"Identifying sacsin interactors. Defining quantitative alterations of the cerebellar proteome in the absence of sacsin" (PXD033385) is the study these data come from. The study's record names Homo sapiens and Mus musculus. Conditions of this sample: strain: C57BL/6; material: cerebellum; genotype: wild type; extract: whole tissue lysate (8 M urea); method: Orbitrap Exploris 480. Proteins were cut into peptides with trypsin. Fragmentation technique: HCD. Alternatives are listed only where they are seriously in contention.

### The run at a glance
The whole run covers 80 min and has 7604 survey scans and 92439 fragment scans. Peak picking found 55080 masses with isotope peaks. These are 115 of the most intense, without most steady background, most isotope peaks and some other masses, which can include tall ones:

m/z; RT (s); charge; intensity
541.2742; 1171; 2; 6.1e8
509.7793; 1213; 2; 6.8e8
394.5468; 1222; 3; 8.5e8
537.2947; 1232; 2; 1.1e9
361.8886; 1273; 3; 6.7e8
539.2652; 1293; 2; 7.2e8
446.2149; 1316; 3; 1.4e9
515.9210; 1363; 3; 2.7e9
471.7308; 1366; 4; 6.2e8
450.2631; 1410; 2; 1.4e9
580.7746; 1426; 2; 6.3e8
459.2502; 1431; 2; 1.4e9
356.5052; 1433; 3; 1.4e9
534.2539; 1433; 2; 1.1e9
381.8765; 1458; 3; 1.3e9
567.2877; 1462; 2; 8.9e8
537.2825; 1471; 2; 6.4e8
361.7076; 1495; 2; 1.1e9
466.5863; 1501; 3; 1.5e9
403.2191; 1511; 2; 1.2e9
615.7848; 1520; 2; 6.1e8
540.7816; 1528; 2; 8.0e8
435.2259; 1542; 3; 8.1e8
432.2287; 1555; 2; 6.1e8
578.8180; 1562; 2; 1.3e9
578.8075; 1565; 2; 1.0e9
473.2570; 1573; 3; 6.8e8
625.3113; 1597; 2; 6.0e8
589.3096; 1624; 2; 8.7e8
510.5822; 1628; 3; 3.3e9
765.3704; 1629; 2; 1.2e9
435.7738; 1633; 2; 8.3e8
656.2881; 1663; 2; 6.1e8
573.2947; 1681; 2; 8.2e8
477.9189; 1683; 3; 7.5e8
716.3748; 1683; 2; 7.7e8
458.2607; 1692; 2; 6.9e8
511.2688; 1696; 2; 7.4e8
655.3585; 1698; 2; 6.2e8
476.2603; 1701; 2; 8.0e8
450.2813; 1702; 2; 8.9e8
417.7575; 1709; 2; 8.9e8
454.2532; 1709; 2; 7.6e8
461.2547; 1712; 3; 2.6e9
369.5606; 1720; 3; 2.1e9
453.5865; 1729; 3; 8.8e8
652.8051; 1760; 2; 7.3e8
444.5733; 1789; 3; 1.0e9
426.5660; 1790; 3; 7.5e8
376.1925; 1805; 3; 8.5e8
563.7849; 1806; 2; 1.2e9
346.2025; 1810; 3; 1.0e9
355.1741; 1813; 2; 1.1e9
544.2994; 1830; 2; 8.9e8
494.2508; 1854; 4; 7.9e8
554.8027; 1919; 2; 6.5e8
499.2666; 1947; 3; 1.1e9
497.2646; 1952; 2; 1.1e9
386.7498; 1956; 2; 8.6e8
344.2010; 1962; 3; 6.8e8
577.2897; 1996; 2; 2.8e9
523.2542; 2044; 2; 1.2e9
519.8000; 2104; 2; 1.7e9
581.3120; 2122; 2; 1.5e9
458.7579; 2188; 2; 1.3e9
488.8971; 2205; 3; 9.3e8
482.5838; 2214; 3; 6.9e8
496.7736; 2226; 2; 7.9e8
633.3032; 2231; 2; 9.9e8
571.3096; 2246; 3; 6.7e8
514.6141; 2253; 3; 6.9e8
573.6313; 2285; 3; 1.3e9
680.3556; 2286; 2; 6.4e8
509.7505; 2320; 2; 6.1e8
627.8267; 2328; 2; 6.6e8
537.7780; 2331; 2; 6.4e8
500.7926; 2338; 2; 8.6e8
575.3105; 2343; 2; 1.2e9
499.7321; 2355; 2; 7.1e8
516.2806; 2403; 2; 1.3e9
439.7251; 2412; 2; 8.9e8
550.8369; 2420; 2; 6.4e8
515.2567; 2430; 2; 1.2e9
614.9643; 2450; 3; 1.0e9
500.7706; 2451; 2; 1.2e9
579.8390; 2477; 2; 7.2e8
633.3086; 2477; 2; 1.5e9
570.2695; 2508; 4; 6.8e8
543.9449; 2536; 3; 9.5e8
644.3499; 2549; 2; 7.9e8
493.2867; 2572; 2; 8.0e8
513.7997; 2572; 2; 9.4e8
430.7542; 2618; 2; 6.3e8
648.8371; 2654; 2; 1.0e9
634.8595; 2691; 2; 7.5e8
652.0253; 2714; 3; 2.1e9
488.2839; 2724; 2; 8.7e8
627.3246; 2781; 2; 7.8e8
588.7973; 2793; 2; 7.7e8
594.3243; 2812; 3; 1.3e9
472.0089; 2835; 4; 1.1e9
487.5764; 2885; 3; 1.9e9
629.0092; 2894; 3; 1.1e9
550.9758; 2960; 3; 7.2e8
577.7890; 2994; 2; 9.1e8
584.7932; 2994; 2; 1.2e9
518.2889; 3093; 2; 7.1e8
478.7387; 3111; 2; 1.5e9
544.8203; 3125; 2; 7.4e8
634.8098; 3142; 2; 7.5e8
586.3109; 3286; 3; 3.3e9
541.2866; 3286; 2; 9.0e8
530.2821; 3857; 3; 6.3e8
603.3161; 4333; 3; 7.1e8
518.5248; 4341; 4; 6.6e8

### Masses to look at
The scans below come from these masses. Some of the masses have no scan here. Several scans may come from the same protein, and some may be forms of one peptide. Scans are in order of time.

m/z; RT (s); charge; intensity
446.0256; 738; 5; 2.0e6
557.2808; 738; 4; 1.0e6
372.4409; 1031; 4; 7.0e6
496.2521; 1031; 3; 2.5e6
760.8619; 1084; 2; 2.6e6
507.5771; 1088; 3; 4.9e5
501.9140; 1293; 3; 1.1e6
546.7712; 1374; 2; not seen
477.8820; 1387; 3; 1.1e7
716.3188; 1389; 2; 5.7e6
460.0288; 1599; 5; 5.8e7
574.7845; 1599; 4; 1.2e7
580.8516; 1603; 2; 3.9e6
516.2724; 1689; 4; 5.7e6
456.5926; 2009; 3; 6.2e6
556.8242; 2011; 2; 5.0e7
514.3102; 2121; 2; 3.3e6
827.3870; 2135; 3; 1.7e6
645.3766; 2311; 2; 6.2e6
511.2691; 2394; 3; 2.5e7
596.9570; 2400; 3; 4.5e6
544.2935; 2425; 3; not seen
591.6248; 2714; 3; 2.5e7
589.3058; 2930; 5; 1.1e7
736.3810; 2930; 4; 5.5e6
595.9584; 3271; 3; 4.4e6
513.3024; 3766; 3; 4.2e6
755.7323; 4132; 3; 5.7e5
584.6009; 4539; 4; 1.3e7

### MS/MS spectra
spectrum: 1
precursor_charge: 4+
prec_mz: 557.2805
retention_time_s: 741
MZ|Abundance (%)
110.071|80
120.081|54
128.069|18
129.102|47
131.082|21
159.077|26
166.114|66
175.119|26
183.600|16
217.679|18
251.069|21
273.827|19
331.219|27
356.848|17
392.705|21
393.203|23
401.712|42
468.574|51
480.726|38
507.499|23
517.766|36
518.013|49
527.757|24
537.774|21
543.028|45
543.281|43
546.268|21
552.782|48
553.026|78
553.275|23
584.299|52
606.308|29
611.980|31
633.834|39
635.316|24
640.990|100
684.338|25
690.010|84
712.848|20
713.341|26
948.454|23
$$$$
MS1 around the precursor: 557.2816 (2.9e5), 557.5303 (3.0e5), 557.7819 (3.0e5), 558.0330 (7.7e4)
Possible sequences:
- GTFSHRHHVLHDQEVDRR (secure)
Matched peaks:
m/z 110.071: imm(H)
m/z 120.081: imm(F)
m/z 131.082: a2+
m/z 159.077: b2+
m/z 166.114: y2++
m/z 175.119: y1+
m/z 331.219: y2+
m/z 392.705: y6-H2O++
m/z 393.203: y6-NH3++
m/z 401.712: y6++
m/z 468.574: y11+++
m/z 480.726: b8++
m/z 517.766: y16++++
m/z 518.013: y16++++ isotope
m/z 527.757: y8++
m/z 543.028: y17++++
m/z 543.281: y17++++ isotope
m/z 552.782: prec-H2O++++
m/z 553.026: prec-NH3++++
m/z 553.275: prec-NH3++++ isotope
m/z 584.299: y9++
m/z 611.980: y14+++
m/z 633.834: y10++
m/z 640.990: y15+++
m/z 690.010: y16+++
m/z 712.848: b12++
m/z 948.454: b16++

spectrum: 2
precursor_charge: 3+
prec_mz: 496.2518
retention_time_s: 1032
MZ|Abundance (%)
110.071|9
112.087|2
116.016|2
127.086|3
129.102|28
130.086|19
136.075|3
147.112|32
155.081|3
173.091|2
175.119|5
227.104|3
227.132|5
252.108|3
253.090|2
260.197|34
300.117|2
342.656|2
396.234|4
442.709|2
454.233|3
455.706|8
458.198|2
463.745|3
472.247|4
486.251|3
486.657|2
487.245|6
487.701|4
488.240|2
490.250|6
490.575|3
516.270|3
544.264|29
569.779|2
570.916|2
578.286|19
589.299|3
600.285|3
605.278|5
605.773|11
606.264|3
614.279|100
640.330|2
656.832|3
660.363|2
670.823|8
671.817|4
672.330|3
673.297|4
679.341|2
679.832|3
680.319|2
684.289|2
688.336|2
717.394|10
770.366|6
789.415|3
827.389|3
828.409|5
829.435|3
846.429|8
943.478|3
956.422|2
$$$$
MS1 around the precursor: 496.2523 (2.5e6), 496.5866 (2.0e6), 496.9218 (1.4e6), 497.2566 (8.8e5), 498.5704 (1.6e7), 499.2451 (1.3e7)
Possible sequences:
- RLGC(+57.02)GPEGERDIK (secure)
Matched peaks:
m/z 112.087: imm(R-NH3)
m/z 127.086: b2-NH3++
m/z 129.102: y1-H2O+
m/z 130.086: y1-NH3+
m/z 147.112: y1+
m/z 155.081: internal GP
m/z 227.104: internal PE
m/z 260.197: y2+
m/z 458.198: internal GERD
m/z 472.247: y8++
m/z 487.245: b4+
m/z 490.250: prec-H2O+++
m/z 490.575: prec-NH3+++
m/z 516.270: a5+
m/z 544.264: b5+
m/z 600.285: y11-H2O++
m/z 605.278: b11-H2O++
m/z 605.773: b11-NH3++
m/z 614.279: b11++
m/z 656.832: y12-H2O++
m/z 660.363: y5+
m/z 670.823: b12++
m/z 684.289: internal PEGERD
m/z 717.394: y6+
m/z 770.366: b7+
m/z 827.389: b8+
m/z 828.409: y7-H2O+
m/z 846.429: y7+
m/z 943.478: y8+
m/z 956.422: b9+

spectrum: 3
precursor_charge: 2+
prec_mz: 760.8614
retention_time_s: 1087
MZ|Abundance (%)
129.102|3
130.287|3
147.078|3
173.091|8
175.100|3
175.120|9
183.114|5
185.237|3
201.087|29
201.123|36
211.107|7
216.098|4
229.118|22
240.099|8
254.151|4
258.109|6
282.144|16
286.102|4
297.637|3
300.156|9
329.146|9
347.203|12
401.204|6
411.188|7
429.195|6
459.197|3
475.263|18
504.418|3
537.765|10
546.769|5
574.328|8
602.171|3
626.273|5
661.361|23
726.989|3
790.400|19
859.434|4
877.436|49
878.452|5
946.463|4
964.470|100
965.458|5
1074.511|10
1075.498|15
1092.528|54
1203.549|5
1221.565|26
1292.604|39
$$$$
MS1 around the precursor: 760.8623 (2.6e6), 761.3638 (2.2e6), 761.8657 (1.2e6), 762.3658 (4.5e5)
Possible sequences:
- EVAEQSSESVQTAR (secure)
Matched peaks:
m/z 173.091: internal TA
m/z 175.120: y1+
m/z 201.087: internal AE
m/z 201.123: a2+
m/z 211.107: b2-H2O+
m/z 216.098: internal QS
m/z 229.118: b2+
m/z 240.099: internal EQ-H2O
m/z 258.109: internal EQ
m/z 282.144: b3-H2O+
m/z 300.156: b3+
m/z 329.146: internal AEQ
m/z 347.203: y3+
m/z 401.204: a4+
m/z 411.188: b4-H2O+
m/z 429.195: b4+
m/z 475.263: y4+
m/z 537.765: y10-H2O++
m/z 546.769: y10++
m/z 574.328: y5+
m/z 626.273: b6-H2O+
m/z 661.361: y6+
m/z 790.400: y7+
m/z 859.434: y8-H2O+
m/z 877.436: y8+
m/z 946.463: y9-H2O+
m/z 964.470: y9+
m/z 1074.511: y10-H2O+
m/z 1075.498: y10-NH3+
m/z 1092.528: y10+
m/z 1203.549: y11-H2O+
m/z 1221.565: y11+
m/z 1292.604: y12+

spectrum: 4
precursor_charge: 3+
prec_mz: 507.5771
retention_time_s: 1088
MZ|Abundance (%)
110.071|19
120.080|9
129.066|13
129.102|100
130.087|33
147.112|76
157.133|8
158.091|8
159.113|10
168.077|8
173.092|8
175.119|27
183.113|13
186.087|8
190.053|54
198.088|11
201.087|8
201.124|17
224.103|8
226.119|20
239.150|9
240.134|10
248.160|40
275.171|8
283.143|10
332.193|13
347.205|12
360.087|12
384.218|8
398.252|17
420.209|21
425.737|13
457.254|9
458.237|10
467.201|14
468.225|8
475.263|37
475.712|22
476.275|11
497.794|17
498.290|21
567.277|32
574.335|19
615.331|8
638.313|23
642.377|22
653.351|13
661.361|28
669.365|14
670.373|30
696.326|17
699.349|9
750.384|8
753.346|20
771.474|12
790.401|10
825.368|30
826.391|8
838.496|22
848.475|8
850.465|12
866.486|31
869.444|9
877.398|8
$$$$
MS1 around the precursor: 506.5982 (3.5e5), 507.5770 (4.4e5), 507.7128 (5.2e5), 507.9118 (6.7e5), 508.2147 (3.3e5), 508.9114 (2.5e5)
Same neutral mass as scan 3, at another charge and at about the same time. Recurring here: that scan's y1+, y3+, y4+, y5+, y6+ and y7+.
Possible sequences:
- EVAEQSSESVQTAR (probable)
Matched peaks:
m/z 158.091: y1-NH3+
m/z 175.119: y1+
m/z 201.124: a2+
m/z 347.205: y3+
m/z 457.254: y4-H2O+
m/z 458.237: y4-NH3+
m/z 475.263: y4+
m/z 574.335: y5+
m/z 661.361: y6+
m/z 790.401: y7+

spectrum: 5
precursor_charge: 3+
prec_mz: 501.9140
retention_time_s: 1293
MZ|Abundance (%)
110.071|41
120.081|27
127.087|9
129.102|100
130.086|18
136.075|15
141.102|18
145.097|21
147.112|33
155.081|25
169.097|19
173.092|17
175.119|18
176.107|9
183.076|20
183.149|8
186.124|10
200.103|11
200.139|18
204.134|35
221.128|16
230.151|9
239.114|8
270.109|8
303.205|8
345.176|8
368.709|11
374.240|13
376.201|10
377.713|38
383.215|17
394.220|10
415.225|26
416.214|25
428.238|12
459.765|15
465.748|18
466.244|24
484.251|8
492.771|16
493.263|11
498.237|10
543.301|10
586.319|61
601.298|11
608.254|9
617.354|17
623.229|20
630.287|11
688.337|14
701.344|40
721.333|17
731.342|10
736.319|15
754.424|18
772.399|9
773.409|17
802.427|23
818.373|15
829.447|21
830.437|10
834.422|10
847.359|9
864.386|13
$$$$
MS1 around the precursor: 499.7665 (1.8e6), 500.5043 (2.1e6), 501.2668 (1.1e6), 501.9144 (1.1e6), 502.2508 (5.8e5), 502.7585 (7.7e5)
Possible sequences:
- KGAHFVQLC(+57.02)C(+57.02)QR (probable)
Matched peaks:
m/z 110.071: imm(H)
m/z 120.081: b3-H2O++
m/z 169.097: b2-NH3+
m/z 175.119: y1+
m/z 186.124: b2+
m/z 376.201: b7-NH3++
m/z 394.220: b4+
m/z 623.229: y4+
m/z 736.319: y5+
m/z 847.359: y6-NH3+
m/z 864.386: y6+

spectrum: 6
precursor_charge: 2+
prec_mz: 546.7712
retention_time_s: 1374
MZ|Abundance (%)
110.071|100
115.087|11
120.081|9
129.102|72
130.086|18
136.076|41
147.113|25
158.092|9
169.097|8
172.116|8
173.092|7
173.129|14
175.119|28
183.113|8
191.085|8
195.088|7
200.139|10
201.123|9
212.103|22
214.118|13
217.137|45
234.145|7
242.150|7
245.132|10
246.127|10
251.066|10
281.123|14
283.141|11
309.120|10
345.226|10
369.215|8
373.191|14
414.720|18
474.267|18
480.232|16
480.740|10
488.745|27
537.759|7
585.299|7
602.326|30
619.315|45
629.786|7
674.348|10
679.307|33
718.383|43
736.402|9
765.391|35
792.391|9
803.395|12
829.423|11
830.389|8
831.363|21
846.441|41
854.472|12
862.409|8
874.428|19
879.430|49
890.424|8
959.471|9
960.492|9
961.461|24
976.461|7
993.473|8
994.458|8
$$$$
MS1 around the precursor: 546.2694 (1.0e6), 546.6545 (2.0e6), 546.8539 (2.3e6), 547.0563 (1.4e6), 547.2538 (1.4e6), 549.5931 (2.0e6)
Possible sequences:
- VNSITVDNCK (secure)
Matched peaks:
m/z 129.102: y1-H2O+
m/z 130.086: y1-NH3+
m/z 147.113: y1+
m/z 214.118: b2+
m/z 281.123: y5-NH3++
m/z 283.141: b3-H2O+
m/z 537.759: prec-H2O++
m/z 679.307: y6+
m/z 792.391: y7+
m/z 862.409: y8-NH3+
m/z 879.430: y8+
m/z 993.473: y9+

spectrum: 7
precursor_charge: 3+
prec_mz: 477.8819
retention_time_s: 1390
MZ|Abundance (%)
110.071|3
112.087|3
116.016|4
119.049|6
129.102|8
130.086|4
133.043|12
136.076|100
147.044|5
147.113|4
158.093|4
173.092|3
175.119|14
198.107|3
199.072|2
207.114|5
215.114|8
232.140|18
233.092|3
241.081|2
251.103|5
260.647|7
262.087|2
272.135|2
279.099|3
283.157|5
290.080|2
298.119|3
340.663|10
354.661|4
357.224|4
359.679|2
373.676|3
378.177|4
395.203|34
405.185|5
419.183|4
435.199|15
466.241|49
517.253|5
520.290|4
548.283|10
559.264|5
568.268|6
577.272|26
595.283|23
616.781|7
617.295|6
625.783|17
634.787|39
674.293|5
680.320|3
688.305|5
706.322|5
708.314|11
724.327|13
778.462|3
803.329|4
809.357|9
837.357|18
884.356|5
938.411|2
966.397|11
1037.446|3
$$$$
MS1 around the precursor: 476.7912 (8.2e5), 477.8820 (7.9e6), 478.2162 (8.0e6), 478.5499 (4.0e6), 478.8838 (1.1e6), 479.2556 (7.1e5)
Possible sequences:
- YDRIC(+57.02)EEAYGR (secure)
Matched peaks:
m/z 112.087: imm(R-NH3)
m/z 133.043: imm(C(cam))
m/z 136.076: imm(Y)
m/z 158.093: y1-NH3+
m/z 175.119: y1+
m/z 198.107: y3++
m/z 215.114: y2-NH3+
m/z 232.140: y2+
m/z 251.103: a2+
m/z 262.087: internal C(+57.02)E-CO
m/z 272.135: internal DR
m/z 279.099: b2+
m/z 290.080: internal C(+57.02)E
m/z 354.661: b5++
m/z 378.177: y3-NH3+
m/z 395.203: y3+
m/z 419.183: b6++
m/z 435.199: b3+
m/z 466.241: y4+
m/z 520.290: a4+
m/z 548.283: b4+
m/z 559.264: internal RIC(+57.02)E
m/z 568.268: y9-H2O++
m/z 577.272: y9++
m/z 595.283: y5+
m/z 625.783: y10-H2O++
m/z 634.787: y10++
m/z 680.320: a5+
m/z 706.322: y6-H2O+
m/z 708.314: b5+
m/z 724.327: y6+
m/z 809.357: a6+
m/z 837.357: b6+
m/z 884.356: y7+
m/z 966.397: b7+
m/z 1037.446: b8+

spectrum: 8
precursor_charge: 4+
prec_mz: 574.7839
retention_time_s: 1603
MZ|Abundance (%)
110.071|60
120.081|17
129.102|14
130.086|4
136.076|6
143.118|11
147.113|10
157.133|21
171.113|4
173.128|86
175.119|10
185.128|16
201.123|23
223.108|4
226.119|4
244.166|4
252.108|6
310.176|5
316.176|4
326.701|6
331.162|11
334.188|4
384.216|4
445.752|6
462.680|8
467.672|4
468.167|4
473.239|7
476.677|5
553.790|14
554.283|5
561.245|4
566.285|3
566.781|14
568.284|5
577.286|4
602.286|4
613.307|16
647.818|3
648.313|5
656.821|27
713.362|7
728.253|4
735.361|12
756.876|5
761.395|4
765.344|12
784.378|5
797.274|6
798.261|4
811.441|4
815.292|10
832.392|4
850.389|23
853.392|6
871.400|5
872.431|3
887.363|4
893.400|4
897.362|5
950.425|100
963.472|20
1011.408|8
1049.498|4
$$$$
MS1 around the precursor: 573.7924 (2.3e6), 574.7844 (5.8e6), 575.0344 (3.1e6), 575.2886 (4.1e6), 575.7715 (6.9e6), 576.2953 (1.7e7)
Possible sequences:
- NLHQSGFSLSGSQADDHIARR (probable)
Matched peaks:
m/z 110.071: imm(H)
m/z 120.081: imm(F)
m/z 175.119: y1+
m/z 326.701: y5++
m/z 384.216: y6++
m/z 613.307: y11++
m/z 647.818: y12-H2O++
m/z 648.313: y12-NH3++
m/z 656.821: y12++
m/z 713.362: y13++
m/z 756.876: y14++
m/z 765.344: b15++
m/z 784.378: b7+
m/z 853.392: b8-H2O+
m/z 871.400: b8+

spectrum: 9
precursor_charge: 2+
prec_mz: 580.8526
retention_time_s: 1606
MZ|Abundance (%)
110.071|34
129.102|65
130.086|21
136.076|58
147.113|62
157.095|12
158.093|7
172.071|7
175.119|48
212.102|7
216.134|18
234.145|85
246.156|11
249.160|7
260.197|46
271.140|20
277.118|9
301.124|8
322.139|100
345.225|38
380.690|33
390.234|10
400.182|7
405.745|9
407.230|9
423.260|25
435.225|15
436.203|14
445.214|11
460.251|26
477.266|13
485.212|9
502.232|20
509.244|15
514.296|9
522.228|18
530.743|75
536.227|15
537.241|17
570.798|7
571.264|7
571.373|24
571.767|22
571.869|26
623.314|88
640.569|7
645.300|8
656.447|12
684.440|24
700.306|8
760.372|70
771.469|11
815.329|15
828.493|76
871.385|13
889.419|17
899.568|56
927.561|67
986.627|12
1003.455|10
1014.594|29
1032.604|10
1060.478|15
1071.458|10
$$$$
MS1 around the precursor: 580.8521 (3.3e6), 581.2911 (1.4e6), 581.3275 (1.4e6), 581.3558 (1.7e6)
Possible sequences:
- RSTLIISGVSK (secure)
Matched peaks:
m/z 129.102: y1-H2O+
m/z 130.086: y1-NH3+
m/z 147.113: y1+
m/z 216.134: y2-H2O+
m/z 234.145: y2+
m/z 390.234: y4+
m/z 405.745: b8-H2O++
m/z 477.266: y5+
m/z 656.447: a6+
m/z 684.440: b6+
m/z 771.469: b7+
m/z 828.493: b8+
m/z 899.568: a9+
m/z 927.561: b9+
m/z 1014.594: b10+

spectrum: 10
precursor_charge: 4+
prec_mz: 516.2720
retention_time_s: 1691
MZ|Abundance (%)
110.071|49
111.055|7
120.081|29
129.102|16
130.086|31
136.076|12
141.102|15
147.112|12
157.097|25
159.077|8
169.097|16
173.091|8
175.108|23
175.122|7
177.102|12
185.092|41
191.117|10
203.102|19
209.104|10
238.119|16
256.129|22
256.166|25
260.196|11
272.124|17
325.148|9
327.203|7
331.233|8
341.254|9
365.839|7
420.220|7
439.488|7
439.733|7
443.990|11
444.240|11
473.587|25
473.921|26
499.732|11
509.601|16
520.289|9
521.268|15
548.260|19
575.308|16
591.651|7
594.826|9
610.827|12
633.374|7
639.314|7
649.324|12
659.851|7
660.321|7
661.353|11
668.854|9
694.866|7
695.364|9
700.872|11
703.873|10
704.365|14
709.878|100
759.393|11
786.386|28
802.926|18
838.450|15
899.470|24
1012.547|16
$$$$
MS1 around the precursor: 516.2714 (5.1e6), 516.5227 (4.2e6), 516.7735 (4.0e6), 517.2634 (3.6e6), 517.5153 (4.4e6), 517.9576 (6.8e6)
Possible sequences:
- TTSPASVPTAHLIHQTTGSR (secure)
Matched peaks:
m/z 110.071: imm(H)
m/z 141.102: internal PA-CO
m/z 159.077: internal AS
m/z 169.097: internal PA
m/z 173.091: internal TA
m/z 175.108: a2+
m/z 185.092: b2-H2O+
m/z 203.102: b2+
m/z 209.104: internal AH
m/z 238.119: internal SPA-H2O
m/z 256.129: internal SPA
m/z 272.124: b3-H2O+
m/z 420.220: y4+
m/z 443.990: y17++++
m/z 444.240: y17++++ isotope
m/z 473.587: y13+++
m/z 473.921: y13+++ isotope
m/z 520.289: internal PTAHL
m/z 521.268: y5+
m/z 575.308: y10++
m/z 591.651: y17+++
m/z 610.827: y11++
m/z 633.374: internal PTAHLI
m/z 649.324: y6+
m/z 661.353: y12++
m/z 700.872: y13-H2O++
m/z 709.878: y13++
m/z 786.386: y7+
m/z 802.926: y15++
m/z 838.450: y16++
m/z 899.470: y8+
m/z 1012.547: y9+

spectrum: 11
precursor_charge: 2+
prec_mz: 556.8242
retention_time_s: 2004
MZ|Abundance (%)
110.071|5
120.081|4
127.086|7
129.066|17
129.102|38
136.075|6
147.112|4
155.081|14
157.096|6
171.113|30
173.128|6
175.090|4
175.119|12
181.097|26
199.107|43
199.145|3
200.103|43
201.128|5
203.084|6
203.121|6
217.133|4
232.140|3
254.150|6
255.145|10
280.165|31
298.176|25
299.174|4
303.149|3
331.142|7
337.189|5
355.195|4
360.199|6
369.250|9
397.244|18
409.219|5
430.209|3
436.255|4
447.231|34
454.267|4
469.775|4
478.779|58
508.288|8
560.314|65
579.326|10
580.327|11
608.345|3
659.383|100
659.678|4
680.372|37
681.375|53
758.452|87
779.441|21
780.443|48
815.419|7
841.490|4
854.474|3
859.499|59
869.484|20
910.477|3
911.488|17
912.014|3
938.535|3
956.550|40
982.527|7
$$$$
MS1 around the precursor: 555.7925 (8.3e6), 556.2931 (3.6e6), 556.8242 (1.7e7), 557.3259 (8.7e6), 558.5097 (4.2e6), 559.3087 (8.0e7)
Possible sequences:
- GVPTVVISQGR (secure)
Matched peaks:
m/z 129.102: a2+
m/z 157.096: b2+
m/z 171.113: internal PT-CO
m/z 175.119: y1+
m/z 181.097: internal PT-H2O
m/z 199.107: internal PT
m/z 199.145: internal VV
m/z 232.140: y2+
m/z 254.150: b3+
m/z 280.165: internal VPT-H2O
m/z 298.176: internal VPT
m/z 337.189: b4-H2O+
m/z 355.195: b4+
m/z 360.199: y3+
m/z 397.244: internal VPTV
m/z 430.209: y4-NH3+
m/z 436.255: b5-H2O+
m/z 447.231: y4+
m/z 454.267: b5+
m/z 469.775: y9-H2O++
m/z 478.779: y9++
m/z 560.314: y5+
m/z 659.383: y6+
m/z 758.452: y7+
m/z 841.490: y8-H2O+
m/z 859.499: y8+
m/z 938.535: b10+
m/z 956.550: y9+
Looks chimeric with: GAAMVTAVAYR (2+), giving b2+ 129.066, b3+ 200.103, b4+ 331.142, y3+ 409.219, y4+ 508.288, y5+ 579.326, y6+ 680.372, y7+ 779.441, y8+ 910.477

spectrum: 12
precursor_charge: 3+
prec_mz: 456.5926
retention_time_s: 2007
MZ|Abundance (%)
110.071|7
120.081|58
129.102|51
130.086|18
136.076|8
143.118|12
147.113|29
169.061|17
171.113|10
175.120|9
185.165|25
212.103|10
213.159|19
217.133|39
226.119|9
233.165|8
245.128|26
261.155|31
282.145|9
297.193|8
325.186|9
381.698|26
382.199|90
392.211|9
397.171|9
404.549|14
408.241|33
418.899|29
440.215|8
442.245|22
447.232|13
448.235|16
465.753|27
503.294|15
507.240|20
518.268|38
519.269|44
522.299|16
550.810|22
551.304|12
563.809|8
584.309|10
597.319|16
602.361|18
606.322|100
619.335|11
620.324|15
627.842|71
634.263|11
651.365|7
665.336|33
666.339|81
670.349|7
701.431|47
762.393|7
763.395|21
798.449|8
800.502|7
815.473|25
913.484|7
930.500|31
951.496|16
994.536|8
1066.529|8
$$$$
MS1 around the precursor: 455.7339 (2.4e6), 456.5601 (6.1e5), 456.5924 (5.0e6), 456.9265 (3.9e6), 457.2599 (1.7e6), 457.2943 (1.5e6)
Possible sequences:
- LAT(-18.01)GLDGVRIENK (probable)
Matched peaks:
m/z 129.102: y1-H2O+
m/z 130.086: y1-NH3+
m/z 147.113: y1+
m/z 212.103: internal AT(-18.01)G
m/z 261.155: y2+
m/z 297.193: a4+
m/z 325.186: b4+
m/z 408.241: y7++
m/z 418.899: y12+++
m/z 465.753: y8++
m/z 522.299: y9++
m/z 550.810: y10++
m/z 619.335: y12-NH3++
m/z 627.842: y12++
m/z 798.449: y7-NH3+
m/z 815.473: y7+
m/z 930.500: y8+

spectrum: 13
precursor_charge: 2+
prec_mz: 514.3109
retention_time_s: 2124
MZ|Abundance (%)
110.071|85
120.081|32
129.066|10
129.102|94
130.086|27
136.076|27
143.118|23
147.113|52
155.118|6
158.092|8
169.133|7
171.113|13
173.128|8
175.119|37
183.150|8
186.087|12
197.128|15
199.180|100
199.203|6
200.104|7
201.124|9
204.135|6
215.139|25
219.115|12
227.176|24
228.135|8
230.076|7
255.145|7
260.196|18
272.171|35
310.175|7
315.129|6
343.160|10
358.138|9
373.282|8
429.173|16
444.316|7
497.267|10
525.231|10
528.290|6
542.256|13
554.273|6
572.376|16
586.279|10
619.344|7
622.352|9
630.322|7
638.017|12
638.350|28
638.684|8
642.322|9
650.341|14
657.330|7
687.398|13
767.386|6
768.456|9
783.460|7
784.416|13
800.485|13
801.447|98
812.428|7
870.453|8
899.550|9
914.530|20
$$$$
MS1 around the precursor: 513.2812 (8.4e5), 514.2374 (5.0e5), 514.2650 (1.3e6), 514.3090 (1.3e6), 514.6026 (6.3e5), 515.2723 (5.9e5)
Possible sequences:
- IINDGAAILK (secure)
Matched peaks:
m/z 129.102: y1-H2O+
m/z 130.086: y1-NH3+
m/z 147.113: y1+
m/z 199.180: a2+
m/z 200.104: internal GAA
m/z 227.176: b2+
m/z 260.196: y2+
m/z 315.129: internal DGAA
m/z 343.160: internal IND
m/z 358.138: internal NDGA
m/z 373.282: y3+
m/z 444.316: y4+
m/z 572.376: y6+
m/z 687.398: y7+
m/z 784.416: y8-NH3+
m/z 801.447: y8+
m/z 914.530: y9+

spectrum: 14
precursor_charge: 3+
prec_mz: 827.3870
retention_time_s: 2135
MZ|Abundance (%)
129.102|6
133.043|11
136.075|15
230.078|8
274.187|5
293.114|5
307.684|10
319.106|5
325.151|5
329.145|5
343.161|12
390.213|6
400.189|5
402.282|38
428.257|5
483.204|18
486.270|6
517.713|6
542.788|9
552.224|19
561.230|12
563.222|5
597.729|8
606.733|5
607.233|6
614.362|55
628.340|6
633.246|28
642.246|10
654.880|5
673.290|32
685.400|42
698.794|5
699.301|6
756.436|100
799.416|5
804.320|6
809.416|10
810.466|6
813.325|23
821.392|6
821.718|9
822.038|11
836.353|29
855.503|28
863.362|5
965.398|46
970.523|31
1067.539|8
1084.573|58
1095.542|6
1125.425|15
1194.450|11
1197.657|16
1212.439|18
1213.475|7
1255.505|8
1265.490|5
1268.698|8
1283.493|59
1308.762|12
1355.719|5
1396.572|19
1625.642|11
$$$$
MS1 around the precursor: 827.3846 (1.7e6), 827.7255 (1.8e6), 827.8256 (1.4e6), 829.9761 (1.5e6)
Possible sequences:
- RDQSGEYEC(+57.02)SALNDVAAPDVRK (secure)
Matched peaks:
m/z 129.102: y1-H2O+
m/z 133.043: imm(C(cam))
m/z 136.075: imm(Y)
m/z 230.078: internal ND
m/z 293.114: internal EY
m/z 307.684: y5++
m/z 319.106: internal C(+57.02)SA
m/z 329.145: internal NDV
m/z 343.161: internal LND
m/z 400.189: b3+
m/z 402.282: y3+
m/z 428.257: y8++
m/z 483.204: b8++
m/z 542.788: y10++
m/z 563.222: b9++
m/z 597.729: b10-H2O++
m/z 606.733: b10++
m/z 607.233: b10++ isotope
m/z 614.362: y5+
m/z 633.246: b11-H2O++
m/z 642.246: b11++
m/z 673.290: b6+
m/z 685.400: y6+
m/z 698.794: b12++
m/z 699.301: b12++ isotope
m/z 756.436: y7+
m/z 804.320: b14-H2O++
m/z 813.325: b14++
m/z 821.392: prec-H2O+++
m/z 821.718: prec-NH3+++
m/z 836.353: b7+
m/z 855.503: y8+
m/z 965.398: b8+
m/z 970.523: y9+
m/z 1067.539: y10-NH3+
m/z 1084.573: y10+
m/z 1125.425: b9+
m/z 1194.450: b10-H2O+
m/z 1197.657: y11+
m/z 1212.439: b10+
m/z 1255.505: a11+
m/z 1265.490: b11-H2O+
m/z 1268.698: y12+
m/z 1283.493: b11+
m/z 1355.719: y13+
m/z 1396.572: b12+
m/z 1625.642: b14+

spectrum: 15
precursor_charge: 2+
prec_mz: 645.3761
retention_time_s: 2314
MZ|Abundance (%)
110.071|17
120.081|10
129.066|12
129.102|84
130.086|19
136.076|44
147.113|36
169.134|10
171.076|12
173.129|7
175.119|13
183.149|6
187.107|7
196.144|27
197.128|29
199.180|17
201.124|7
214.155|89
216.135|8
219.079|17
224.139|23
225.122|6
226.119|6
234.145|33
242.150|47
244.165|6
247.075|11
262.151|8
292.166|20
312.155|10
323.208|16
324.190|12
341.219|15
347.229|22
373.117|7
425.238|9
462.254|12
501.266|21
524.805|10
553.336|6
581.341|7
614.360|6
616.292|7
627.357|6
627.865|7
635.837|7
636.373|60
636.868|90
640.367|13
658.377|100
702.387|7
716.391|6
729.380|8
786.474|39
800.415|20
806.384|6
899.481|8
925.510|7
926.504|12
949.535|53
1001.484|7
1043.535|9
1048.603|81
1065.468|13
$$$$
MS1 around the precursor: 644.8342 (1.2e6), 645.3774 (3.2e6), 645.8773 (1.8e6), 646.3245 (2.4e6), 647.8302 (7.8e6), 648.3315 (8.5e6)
Possible sequences:
- QIVYKPVDLSK (secure)
Matched peaks:
m/z 129.102: y1-H2O+
m/z 130.086: y1-NH3+
m/z 136.076: imm(Y)
m/z 147.113: y1+
m/z 169.134: internal PV-CO
m/z 173.129: internal LS-CO
m/z 197.128: internal PV
m/z 201.124: internal LS
m/z 214.155: a2+
m/z 216.135: y2-H2O+
m/z 224.139: b2-H2O+
m/z 225.122: b2-NH3+
m/z 234.145: y2+
m/z 242.150: b2+
m/z 292.166: internal YK
m/z 312.155: internal PVD
m/z 323.208: b3-H2O+
m/z 324.190: b3-NH3+
m/z 341.219: b3+
m/z 347.229: y3+
m/z 425.238: internal PVDL
m/z 462.254: y4+
m/z 524.805: y9++
m/z 614.360: b5-H2O+
m/z 636.373: prec-H2O++
m/z 636.868: prec-NH3++
m/z 640.367: y6-H2O+
m/z 658.377: y6+
m/z 786.474: y7+
m/z 925.510: b8-H2O+
m/z 926.504: b8-NH3+
m/z 949.535: y8+
m/z 1048.603: y9+

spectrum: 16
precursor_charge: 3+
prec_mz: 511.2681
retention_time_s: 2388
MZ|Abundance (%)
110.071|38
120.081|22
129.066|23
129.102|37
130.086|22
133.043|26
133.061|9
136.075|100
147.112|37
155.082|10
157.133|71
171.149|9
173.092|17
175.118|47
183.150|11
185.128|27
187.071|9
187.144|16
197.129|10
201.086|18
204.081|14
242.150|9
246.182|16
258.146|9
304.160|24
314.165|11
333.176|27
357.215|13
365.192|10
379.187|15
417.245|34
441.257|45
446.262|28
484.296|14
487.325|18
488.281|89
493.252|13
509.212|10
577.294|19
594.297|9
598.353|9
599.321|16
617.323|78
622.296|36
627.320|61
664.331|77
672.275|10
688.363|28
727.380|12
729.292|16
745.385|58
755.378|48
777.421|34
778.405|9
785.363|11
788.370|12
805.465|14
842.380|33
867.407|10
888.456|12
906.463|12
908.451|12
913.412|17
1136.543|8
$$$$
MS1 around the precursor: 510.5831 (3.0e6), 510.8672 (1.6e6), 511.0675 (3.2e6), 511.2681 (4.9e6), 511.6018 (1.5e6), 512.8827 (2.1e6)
Possible sequences:
- RGLNADQLSMLGEK (secure)
Matched peaks:
m/z 129.102: y1-H2O+
m/z 130.086: y1-NH3+
m/z 147.112: y1+
m/z 258.146: y2-H2O+
m/z 314.165: b6++
m/z 333.176: y3+
m/z 441.257: b4+
m/z 446.262: y4+
m/z 577.294: y5+
m/z 599.321: a6+
m/z 627.320: b6+
m/z 664.331: y6+
m/z 727.380: a7+
m/z 755.378: b7+
m/z 777.421: y7+
m/z 888.456: y8-NH3+

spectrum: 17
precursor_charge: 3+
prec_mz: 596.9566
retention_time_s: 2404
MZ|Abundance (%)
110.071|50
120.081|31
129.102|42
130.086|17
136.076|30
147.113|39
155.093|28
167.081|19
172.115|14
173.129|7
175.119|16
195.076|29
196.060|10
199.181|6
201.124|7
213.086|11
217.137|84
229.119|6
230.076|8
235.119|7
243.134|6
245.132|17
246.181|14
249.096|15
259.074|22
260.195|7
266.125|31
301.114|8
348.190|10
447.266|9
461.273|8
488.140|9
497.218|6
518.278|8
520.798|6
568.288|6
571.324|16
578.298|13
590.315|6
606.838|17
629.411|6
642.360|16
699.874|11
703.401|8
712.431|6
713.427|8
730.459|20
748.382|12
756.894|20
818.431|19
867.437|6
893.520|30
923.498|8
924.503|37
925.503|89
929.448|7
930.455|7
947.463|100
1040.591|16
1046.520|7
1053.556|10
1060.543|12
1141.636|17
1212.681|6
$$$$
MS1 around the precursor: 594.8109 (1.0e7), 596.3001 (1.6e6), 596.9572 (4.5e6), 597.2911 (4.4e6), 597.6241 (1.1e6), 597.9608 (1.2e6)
Possible sequences:
- EM(+15.99)NDAATFYTNRVLK (secure)
Matched peaks:
m/z 120.081: imm(F)
m/z 129.102: y1-H2O+
m/z 130.086: y1-NH3+
m/z 136.076: imm(Y)
m/z 147.113: y1+
m/z 213.086: b2-CH4SO+
m/z 259.074: b2-H2O+
m/z 260.195: y2+
m/z 301.114: internal NDA
m/z 447.266: y7++
m/z 488.140: b4-H2O+
m/z 520.798: y8++
m/z 571.324: y9++
m/z 606.838: y10++
m/z 629.411: y5+
m/z 642.360: y11++
m/z 699.874: y12++
m/z 713.427: y6-NH3+
m/z 730.459: y6+
m/z 748.382: y13-NH3++
m/z 756.894: y13++
m/z 893.520: y7+
m/z 1040.591: y8+
m/z 1141.636: y9+
m/z 1212.681: y10+

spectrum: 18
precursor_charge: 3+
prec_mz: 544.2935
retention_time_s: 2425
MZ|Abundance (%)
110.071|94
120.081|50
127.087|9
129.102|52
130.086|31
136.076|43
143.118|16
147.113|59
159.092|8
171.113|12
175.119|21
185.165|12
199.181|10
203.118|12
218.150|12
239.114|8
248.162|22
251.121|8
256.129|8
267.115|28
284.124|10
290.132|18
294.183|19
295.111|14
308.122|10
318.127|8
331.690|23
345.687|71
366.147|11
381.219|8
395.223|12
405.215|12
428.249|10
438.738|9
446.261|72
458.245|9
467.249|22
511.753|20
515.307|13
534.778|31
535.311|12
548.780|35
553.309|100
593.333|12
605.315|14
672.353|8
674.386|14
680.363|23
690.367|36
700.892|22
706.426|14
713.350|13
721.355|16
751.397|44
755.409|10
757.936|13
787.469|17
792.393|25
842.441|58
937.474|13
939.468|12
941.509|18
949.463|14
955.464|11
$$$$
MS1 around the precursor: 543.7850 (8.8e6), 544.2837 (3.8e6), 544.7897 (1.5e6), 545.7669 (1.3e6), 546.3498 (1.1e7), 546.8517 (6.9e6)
Possible sequences:
- RLPADHVSGYLQFK (secure)
Matched peaks:
m/z 110.071: imm(H)
m/z 120.081: imm(F)
m/z 127.087: b2-NH3++
m/z 129.102: y1-H2O+
m/z 130.086: y1-NH3+
m/z 136.076: imm(Y)
m/z 147.113: y1+
m/z 175.119: b3-H2O++
m/z 284.124: internal PAD
m/z 294.183: y2+
m/z 308.122: internal SGY
m/z 345.687: b6++
m/z 395.223: b7++
m/z 405.215: y3-NH3+
m/z 438.738: b8++
m/z 458.245: b9-H2O++
m/z 467.249: b9++
m/z 548.780: b10++
m/z 553.309: b5+
m/z 672.353: b6-H2O+
m/z 690.367: b6+
m/z 755.409: y6+
m/z 842.441: y7+
m/z 941.509: y8+

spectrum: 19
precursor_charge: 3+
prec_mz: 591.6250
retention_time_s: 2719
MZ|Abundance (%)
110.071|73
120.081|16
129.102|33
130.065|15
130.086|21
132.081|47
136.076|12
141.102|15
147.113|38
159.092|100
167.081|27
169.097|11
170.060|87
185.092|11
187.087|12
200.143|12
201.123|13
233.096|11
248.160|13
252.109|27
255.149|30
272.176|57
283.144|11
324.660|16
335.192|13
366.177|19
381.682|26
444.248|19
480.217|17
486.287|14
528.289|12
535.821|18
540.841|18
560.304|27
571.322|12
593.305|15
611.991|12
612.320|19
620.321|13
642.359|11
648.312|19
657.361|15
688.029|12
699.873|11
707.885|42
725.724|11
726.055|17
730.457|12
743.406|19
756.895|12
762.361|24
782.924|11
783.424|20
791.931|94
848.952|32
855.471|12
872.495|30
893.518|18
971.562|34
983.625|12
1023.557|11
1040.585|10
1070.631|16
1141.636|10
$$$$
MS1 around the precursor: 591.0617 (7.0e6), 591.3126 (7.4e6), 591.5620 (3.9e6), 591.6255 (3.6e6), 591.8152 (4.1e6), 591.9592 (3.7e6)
Against scan 17, the neutral mass is about 15.99 Da lighter. The peaks in common include that scan's y6+, y7+, y8+, y9+, y9++, y11++, y12++ and y13++.
Possible sequences:
- EMNDAATFYTNRVLK (probable)
Matched peaks:
m/z 120.081: imm(F)
m/z 129.102: y1-H2O+
m/z 130.086: y1-NH3+
m/z 136.076: imm(Y)
m/z 147.113: y1+
m/z 233.096: a2+
m/z 571.322: y9++
m/z 642.359: y11++
m/z 699.873: y12++
m/z 730.457: y6+
m/z 756.895: y13++
m/z 893.518: y7+
m/z 1023.557: y8-NH3+
m/z 1040.585: y8+
m/z 1141.636: y9+
Looks chimeric with: WIDIHNPATNEVVGRVPQSTK (4+), giving y2+ 248.160, y3+ 335.192, y5+ 560.304, y8+ 872.495, y9+ 971.562, y10+ 1070.631

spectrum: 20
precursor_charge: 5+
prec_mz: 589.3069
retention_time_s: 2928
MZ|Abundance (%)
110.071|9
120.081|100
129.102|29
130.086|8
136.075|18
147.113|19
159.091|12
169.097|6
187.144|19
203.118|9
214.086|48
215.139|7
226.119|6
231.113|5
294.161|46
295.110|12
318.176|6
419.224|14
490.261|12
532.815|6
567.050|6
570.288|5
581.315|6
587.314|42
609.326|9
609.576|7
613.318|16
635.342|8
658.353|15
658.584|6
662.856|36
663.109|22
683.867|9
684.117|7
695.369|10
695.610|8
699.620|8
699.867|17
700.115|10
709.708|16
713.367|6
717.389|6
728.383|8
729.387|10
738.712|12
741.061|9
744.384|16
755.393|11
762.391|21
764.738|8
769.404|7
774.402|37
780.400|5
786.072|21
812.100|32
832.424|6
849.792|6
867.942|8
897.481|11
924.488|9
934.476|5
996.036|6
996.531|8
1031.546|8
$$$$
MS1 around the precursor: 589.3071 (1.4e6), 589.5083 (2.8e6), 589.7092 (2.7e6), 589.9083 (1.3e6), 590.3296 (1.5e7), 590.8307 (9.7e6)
Possible sequences:
- FM(+15.99)TLLGHSRPIWYVGRDPAAAPATGNK (secure)
Matched peaks:
m/z 110.071: imm(H)
m/z 120.081: imm(F)
m/z 129.102: y1-H2O+
m/z 130.086: y1-NH3+
m/z 136.075: imm(Y)
m/z 147.113: y1+
m/z 159.091: imm(W)
m/z 169.097: internal PA
m/z 187.144: internal TL-CO
m/z 215.139: internal TL
m/z 231.113: b2-CH4SO+
m/z 294.161: y6++
m/z 295.110: b2+
m/z 318.176: y3+
m/z 419.224: y4+
m/z 490.261: y5+
m/z 570.288: y6-NH3+
m/z 587.314: y6+
m/z 613.318: y13++
m/z 635.342: b11++
m/z 658.353: y7+
m/z 662.856: y14++
m/z 709.708: y20+++
m/z 728.383: b12++
m/z 729.387: y8+
m/z 738.712: b19+++
m/z 744.384: y15++
m/z 755.393: y21+++
m/z 762.391: b20+++
m/z 774.402: y22+++
m/z 786.072: b21+++
m/z 812.100: y23+++
m/z 849.792: y24+++
m/z 897.481: y10+

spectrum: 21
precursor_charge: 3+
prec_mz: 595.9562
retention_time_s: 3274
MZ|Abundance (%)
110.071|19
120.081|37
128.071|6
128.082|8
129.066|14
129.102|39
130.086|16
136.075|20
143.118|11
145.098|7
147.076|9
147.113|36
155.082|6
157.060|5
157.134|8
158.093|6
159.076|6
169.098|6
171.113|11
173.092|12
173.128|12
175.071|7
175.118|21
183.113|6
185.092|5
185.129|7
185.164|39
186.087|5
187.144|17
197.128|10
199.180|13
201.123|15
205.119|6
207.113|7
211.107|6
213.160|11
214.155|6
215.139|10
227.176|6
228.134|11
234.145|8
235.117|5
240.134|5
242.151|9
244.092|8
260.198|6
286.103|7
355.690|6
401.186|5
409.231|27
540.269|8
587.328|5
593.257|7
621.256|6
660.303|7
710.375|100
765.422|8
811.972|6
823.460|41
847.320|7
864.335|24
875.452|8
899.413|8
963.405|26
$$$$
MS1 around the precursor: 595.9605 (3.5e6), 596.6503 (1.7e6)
Possible sequences:
- SSEM(+15.99)GIENVILGMPHR (secure)
Matched peaks:
m/z 110.071: imm(H)
m/z 147.076: a2+
m/z 157.060: b2-H2O+
m/z 158.093: y1-NH3+
m/z 175.071: b2+
m/z 175.118: y1+
m/z 205.119: y3++
m/z 286.103: b3-H2O+
m/z 355.690: y6++
m/z 409.231: y3+
m/z 540.269: y4+
m/z 593.257: a6+
m/z 621.256: b6+
m/z 710.375: y6+
m/z 823.460: y7+
m/z 847.320: b8-NH3+
m/z 864.335: b8+
m/z 899.413: b9-CH4SO+
m/z 963.405: b9+

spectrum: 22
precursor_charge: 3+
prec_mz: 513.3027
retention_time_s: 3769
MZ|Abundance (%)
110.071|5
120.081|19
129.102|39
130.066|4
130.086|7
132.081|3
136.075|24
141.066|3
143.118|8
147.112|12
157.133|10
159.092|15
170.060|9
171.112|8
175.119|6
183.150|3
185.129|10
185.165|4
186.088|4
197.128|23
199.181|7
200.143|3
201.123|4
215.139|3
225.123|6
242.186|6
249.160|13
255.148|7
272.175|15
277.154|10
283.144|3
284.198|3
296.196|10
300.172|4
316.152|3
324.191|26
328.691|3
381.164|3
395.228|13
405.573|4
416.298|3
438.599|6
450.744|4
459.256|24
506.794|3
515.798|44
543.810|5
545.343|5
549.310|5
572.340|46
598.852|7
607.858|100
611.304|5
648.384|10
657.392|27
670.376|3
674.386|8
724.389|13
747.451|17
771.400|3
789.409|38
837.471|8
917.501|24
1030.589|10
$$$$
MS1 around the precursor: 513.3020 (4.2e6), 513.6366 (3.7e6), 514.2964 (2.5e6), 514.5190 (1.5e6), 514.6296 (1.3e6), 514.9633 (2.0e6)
Possible sequences:
- (-17.03)-QLVALLKDEERLK (secure)
Matched peaks:
m/z 129.102: y1-H2O+
m/z 130.086: y1-NH3+
m/z 143.118: internal VA-CO
m/z 147.112: y1+
m/z 157.133: internal AL-CO
m/z 171.112: internal VA
m/z 185.129: internal AL
m/z 197.128: a2+
m/z 225.123: b2+
m/z 242.186: y2-H2O+
m/z 284.198: internal LVA
m/z 296.196: a3+
m/z 324.191: b3+
m/z 328.691: y5-H2O++
m/z 395.228: b4+
m/z 405.573: y10+++
m/z 416.298: y3+
m/z 438.599: y11+++
m/z 450.744: y7-NH3++
m/z 459.256: y7++
m/z 506.794: y8-H2O++
m/z 515.798: y8++
m/z 545.343: y4+
m/z 572.340: y9++
m/z 598.852: y10-H2O++
m/z 607.858: y10++
m/z 648.384: y11-H2O++
m/z 657.392: y11++
m/z 674.386: y5+
m/z 771.400: y6-H2O+
m/z 789.409: y6+
m/z 917.501: y7+
m/z 1030.589: y8+

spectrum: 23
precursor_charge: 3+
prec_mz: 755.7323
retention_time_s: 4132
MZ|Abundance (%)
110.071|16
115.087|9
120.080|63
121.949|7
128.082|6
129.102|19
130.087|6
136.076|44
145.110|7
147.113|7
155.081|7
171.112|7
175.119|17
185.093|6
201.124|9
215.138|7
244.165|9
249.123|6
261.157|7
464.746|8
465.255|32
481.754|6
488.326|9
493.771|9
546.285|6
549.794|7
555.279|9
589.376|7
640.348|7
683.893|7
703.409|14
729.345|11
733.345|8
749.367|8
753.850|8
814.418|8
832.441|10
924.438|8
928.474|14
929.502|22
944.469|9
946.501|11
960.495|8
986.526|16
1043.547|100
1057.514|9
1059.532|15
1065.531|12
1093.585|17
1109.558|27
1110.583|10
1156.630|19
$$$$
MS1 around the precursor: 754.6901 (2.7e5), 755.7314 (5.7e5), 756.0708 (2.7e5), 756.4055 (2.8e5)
Possible sequences:
- EFRLP(+15.99)TTTFIGGPENTLSLR (uncertain)
Matched peaks:
m/z 120.080: imm(F)
m/z 155.081: internal GP
m/z 171.112: internal IG
m/z 175.119: y1+
m/z 201.124: internal LS
m/z 215.138: internal TL
m/z 249.123: a2+
m/z 261.157: internal FI
m/z 465.255: y8++
m/z 481.754: b8++
m/z 488.326: y4+
m/z 493.771: y9++
m/z 546.285: b9-H2O++
m/z 555.279: b9++
m/z 589.376: y5+
m/z 640.348: b11++
m/z 703.409: y6+
m/z 832.441: y7+
m/z 929.502: y8+
m/z 944.469: b8-H2O+
m/z 986.526: y9+
m/z 1043.547: y10+
m/z 1109.558: b9+
m/z 1156.630: y11+

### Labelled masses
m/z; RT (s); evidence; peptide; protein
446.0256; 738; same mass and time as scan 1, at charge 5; GTFSHRHHVLHDQEVDRR; Ogdhl
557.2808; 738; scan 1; GTFSHRHHVLHDQEVDRR; Ogdhl
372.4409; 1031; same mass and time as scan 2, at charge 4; RLGC(+57.02)GPEGERDIK; Prkcb
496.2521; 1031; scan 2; RLGC(+57.02)GPEGERDIK; Prkcb
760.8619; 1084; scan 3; EVAEQSSESVQTAR; Epn2
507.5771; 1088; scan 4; EVAEQSSESVQTAR; Epn2
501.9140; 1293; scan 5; KGAHFVQLC(+57.02)C(+57.02)QR; Mccc2
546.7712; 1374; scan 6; VNSITVDNCK; Cap2
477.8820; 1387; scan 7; YDRIC(+57.02)EEAYGR; Ogdhl
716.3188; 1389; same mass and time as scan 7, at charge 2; YDRIC(+57.02)EEAYGR; Ogdhl
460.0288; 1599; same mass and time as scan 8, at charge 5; NLHQSGFSLSGSQADDHIARR; Dpysl4
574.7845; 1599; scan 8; NLHQSGFSLSGSQADDHIARR; Dpysl4
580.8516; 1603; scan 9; RSTLIISGVSK; C2cd2l
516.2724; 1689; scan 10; TTSPASVPTAHLIHQTTGSR; Arhgap21
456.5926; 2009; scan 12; LAT(-18.01)GLDGVRIENK; Opcml
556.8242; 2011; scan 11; GVPTVVISQGR; Dpysl4
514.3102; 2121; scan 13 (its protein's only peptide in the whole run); IINDGAAILK; Ppp3cc (rests on one peptide)
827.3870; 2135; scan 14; RDQSGEYEC(+57.02)SALNDVAAPDVRK; Opcml
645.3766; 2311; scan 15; QIVYKPVDLSK; Mapt
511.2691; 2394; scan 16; RGLNADQLSMLGEK; Stat1
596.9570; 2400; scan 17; EM(+15.99)NDAATFYTNRVLK; Cap2
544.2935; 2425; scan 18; RLPADHVSGYLQFK; Hecw2
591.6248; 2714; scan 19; EMNDAATFYTNRVLK; Cap2
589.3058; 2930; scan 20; FM(+15.99)TLLGHSRPIWYVGRDPAAAPATGNK; Ogdhl
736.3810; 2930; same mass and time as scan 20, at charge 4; FM(+15.99)TLLGHSRPIWYVGRDPAAAPATGNK; Ogdhl
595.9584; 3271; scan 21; SSEM(+15.99)GIENVILGMPHR; Ogdhl
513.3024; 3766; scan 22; (-17.03)-QLVALLKDEERLK; Epn2
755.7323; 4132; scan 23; EFRLP(+15.99)TTTFIGGPENTLSLR (uncertain); Ogdhl, if the peptide is right
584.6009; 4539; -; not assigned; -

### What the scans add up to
- Scans 1, 7, 20 and 21: 4 peptides of 2-oxoglutarate dehydrogenase-like, mitochondrial (Ogdhl, B2RXT3). These scans cover residues 284-299, 549-559, 668-685 and 959-985 of its 1010 residues. Scan 23 may belong here too.
- Scans 3, 4 and 22: 2 peptides of Epsin-2 (Epn2, Q8CHU3). These scans cover residues 129-141 and 232-245 of its 595 residues.
- Scans 6, 17 and 19: 2 peptides of Adenylyl cyclase-associated protein 2 (Cap2, Q9CYT6). These scans cover residues 158-172 and 369-378 of its 476 residues.
- Scans 8 and 11: 2 peptides of Dihydropyrimidinase-related protein 4 (Dpysl4, O35098). These scans cover residues 441-451 and 533-553 of its 572 residues.
- Scans 12 and 14: 2 peptides of Opioid binding protein/cell adhesion molecule-like (Opcml, G5E8G3). These scans cover residues 194-215 and 263-275 of its 345 residues.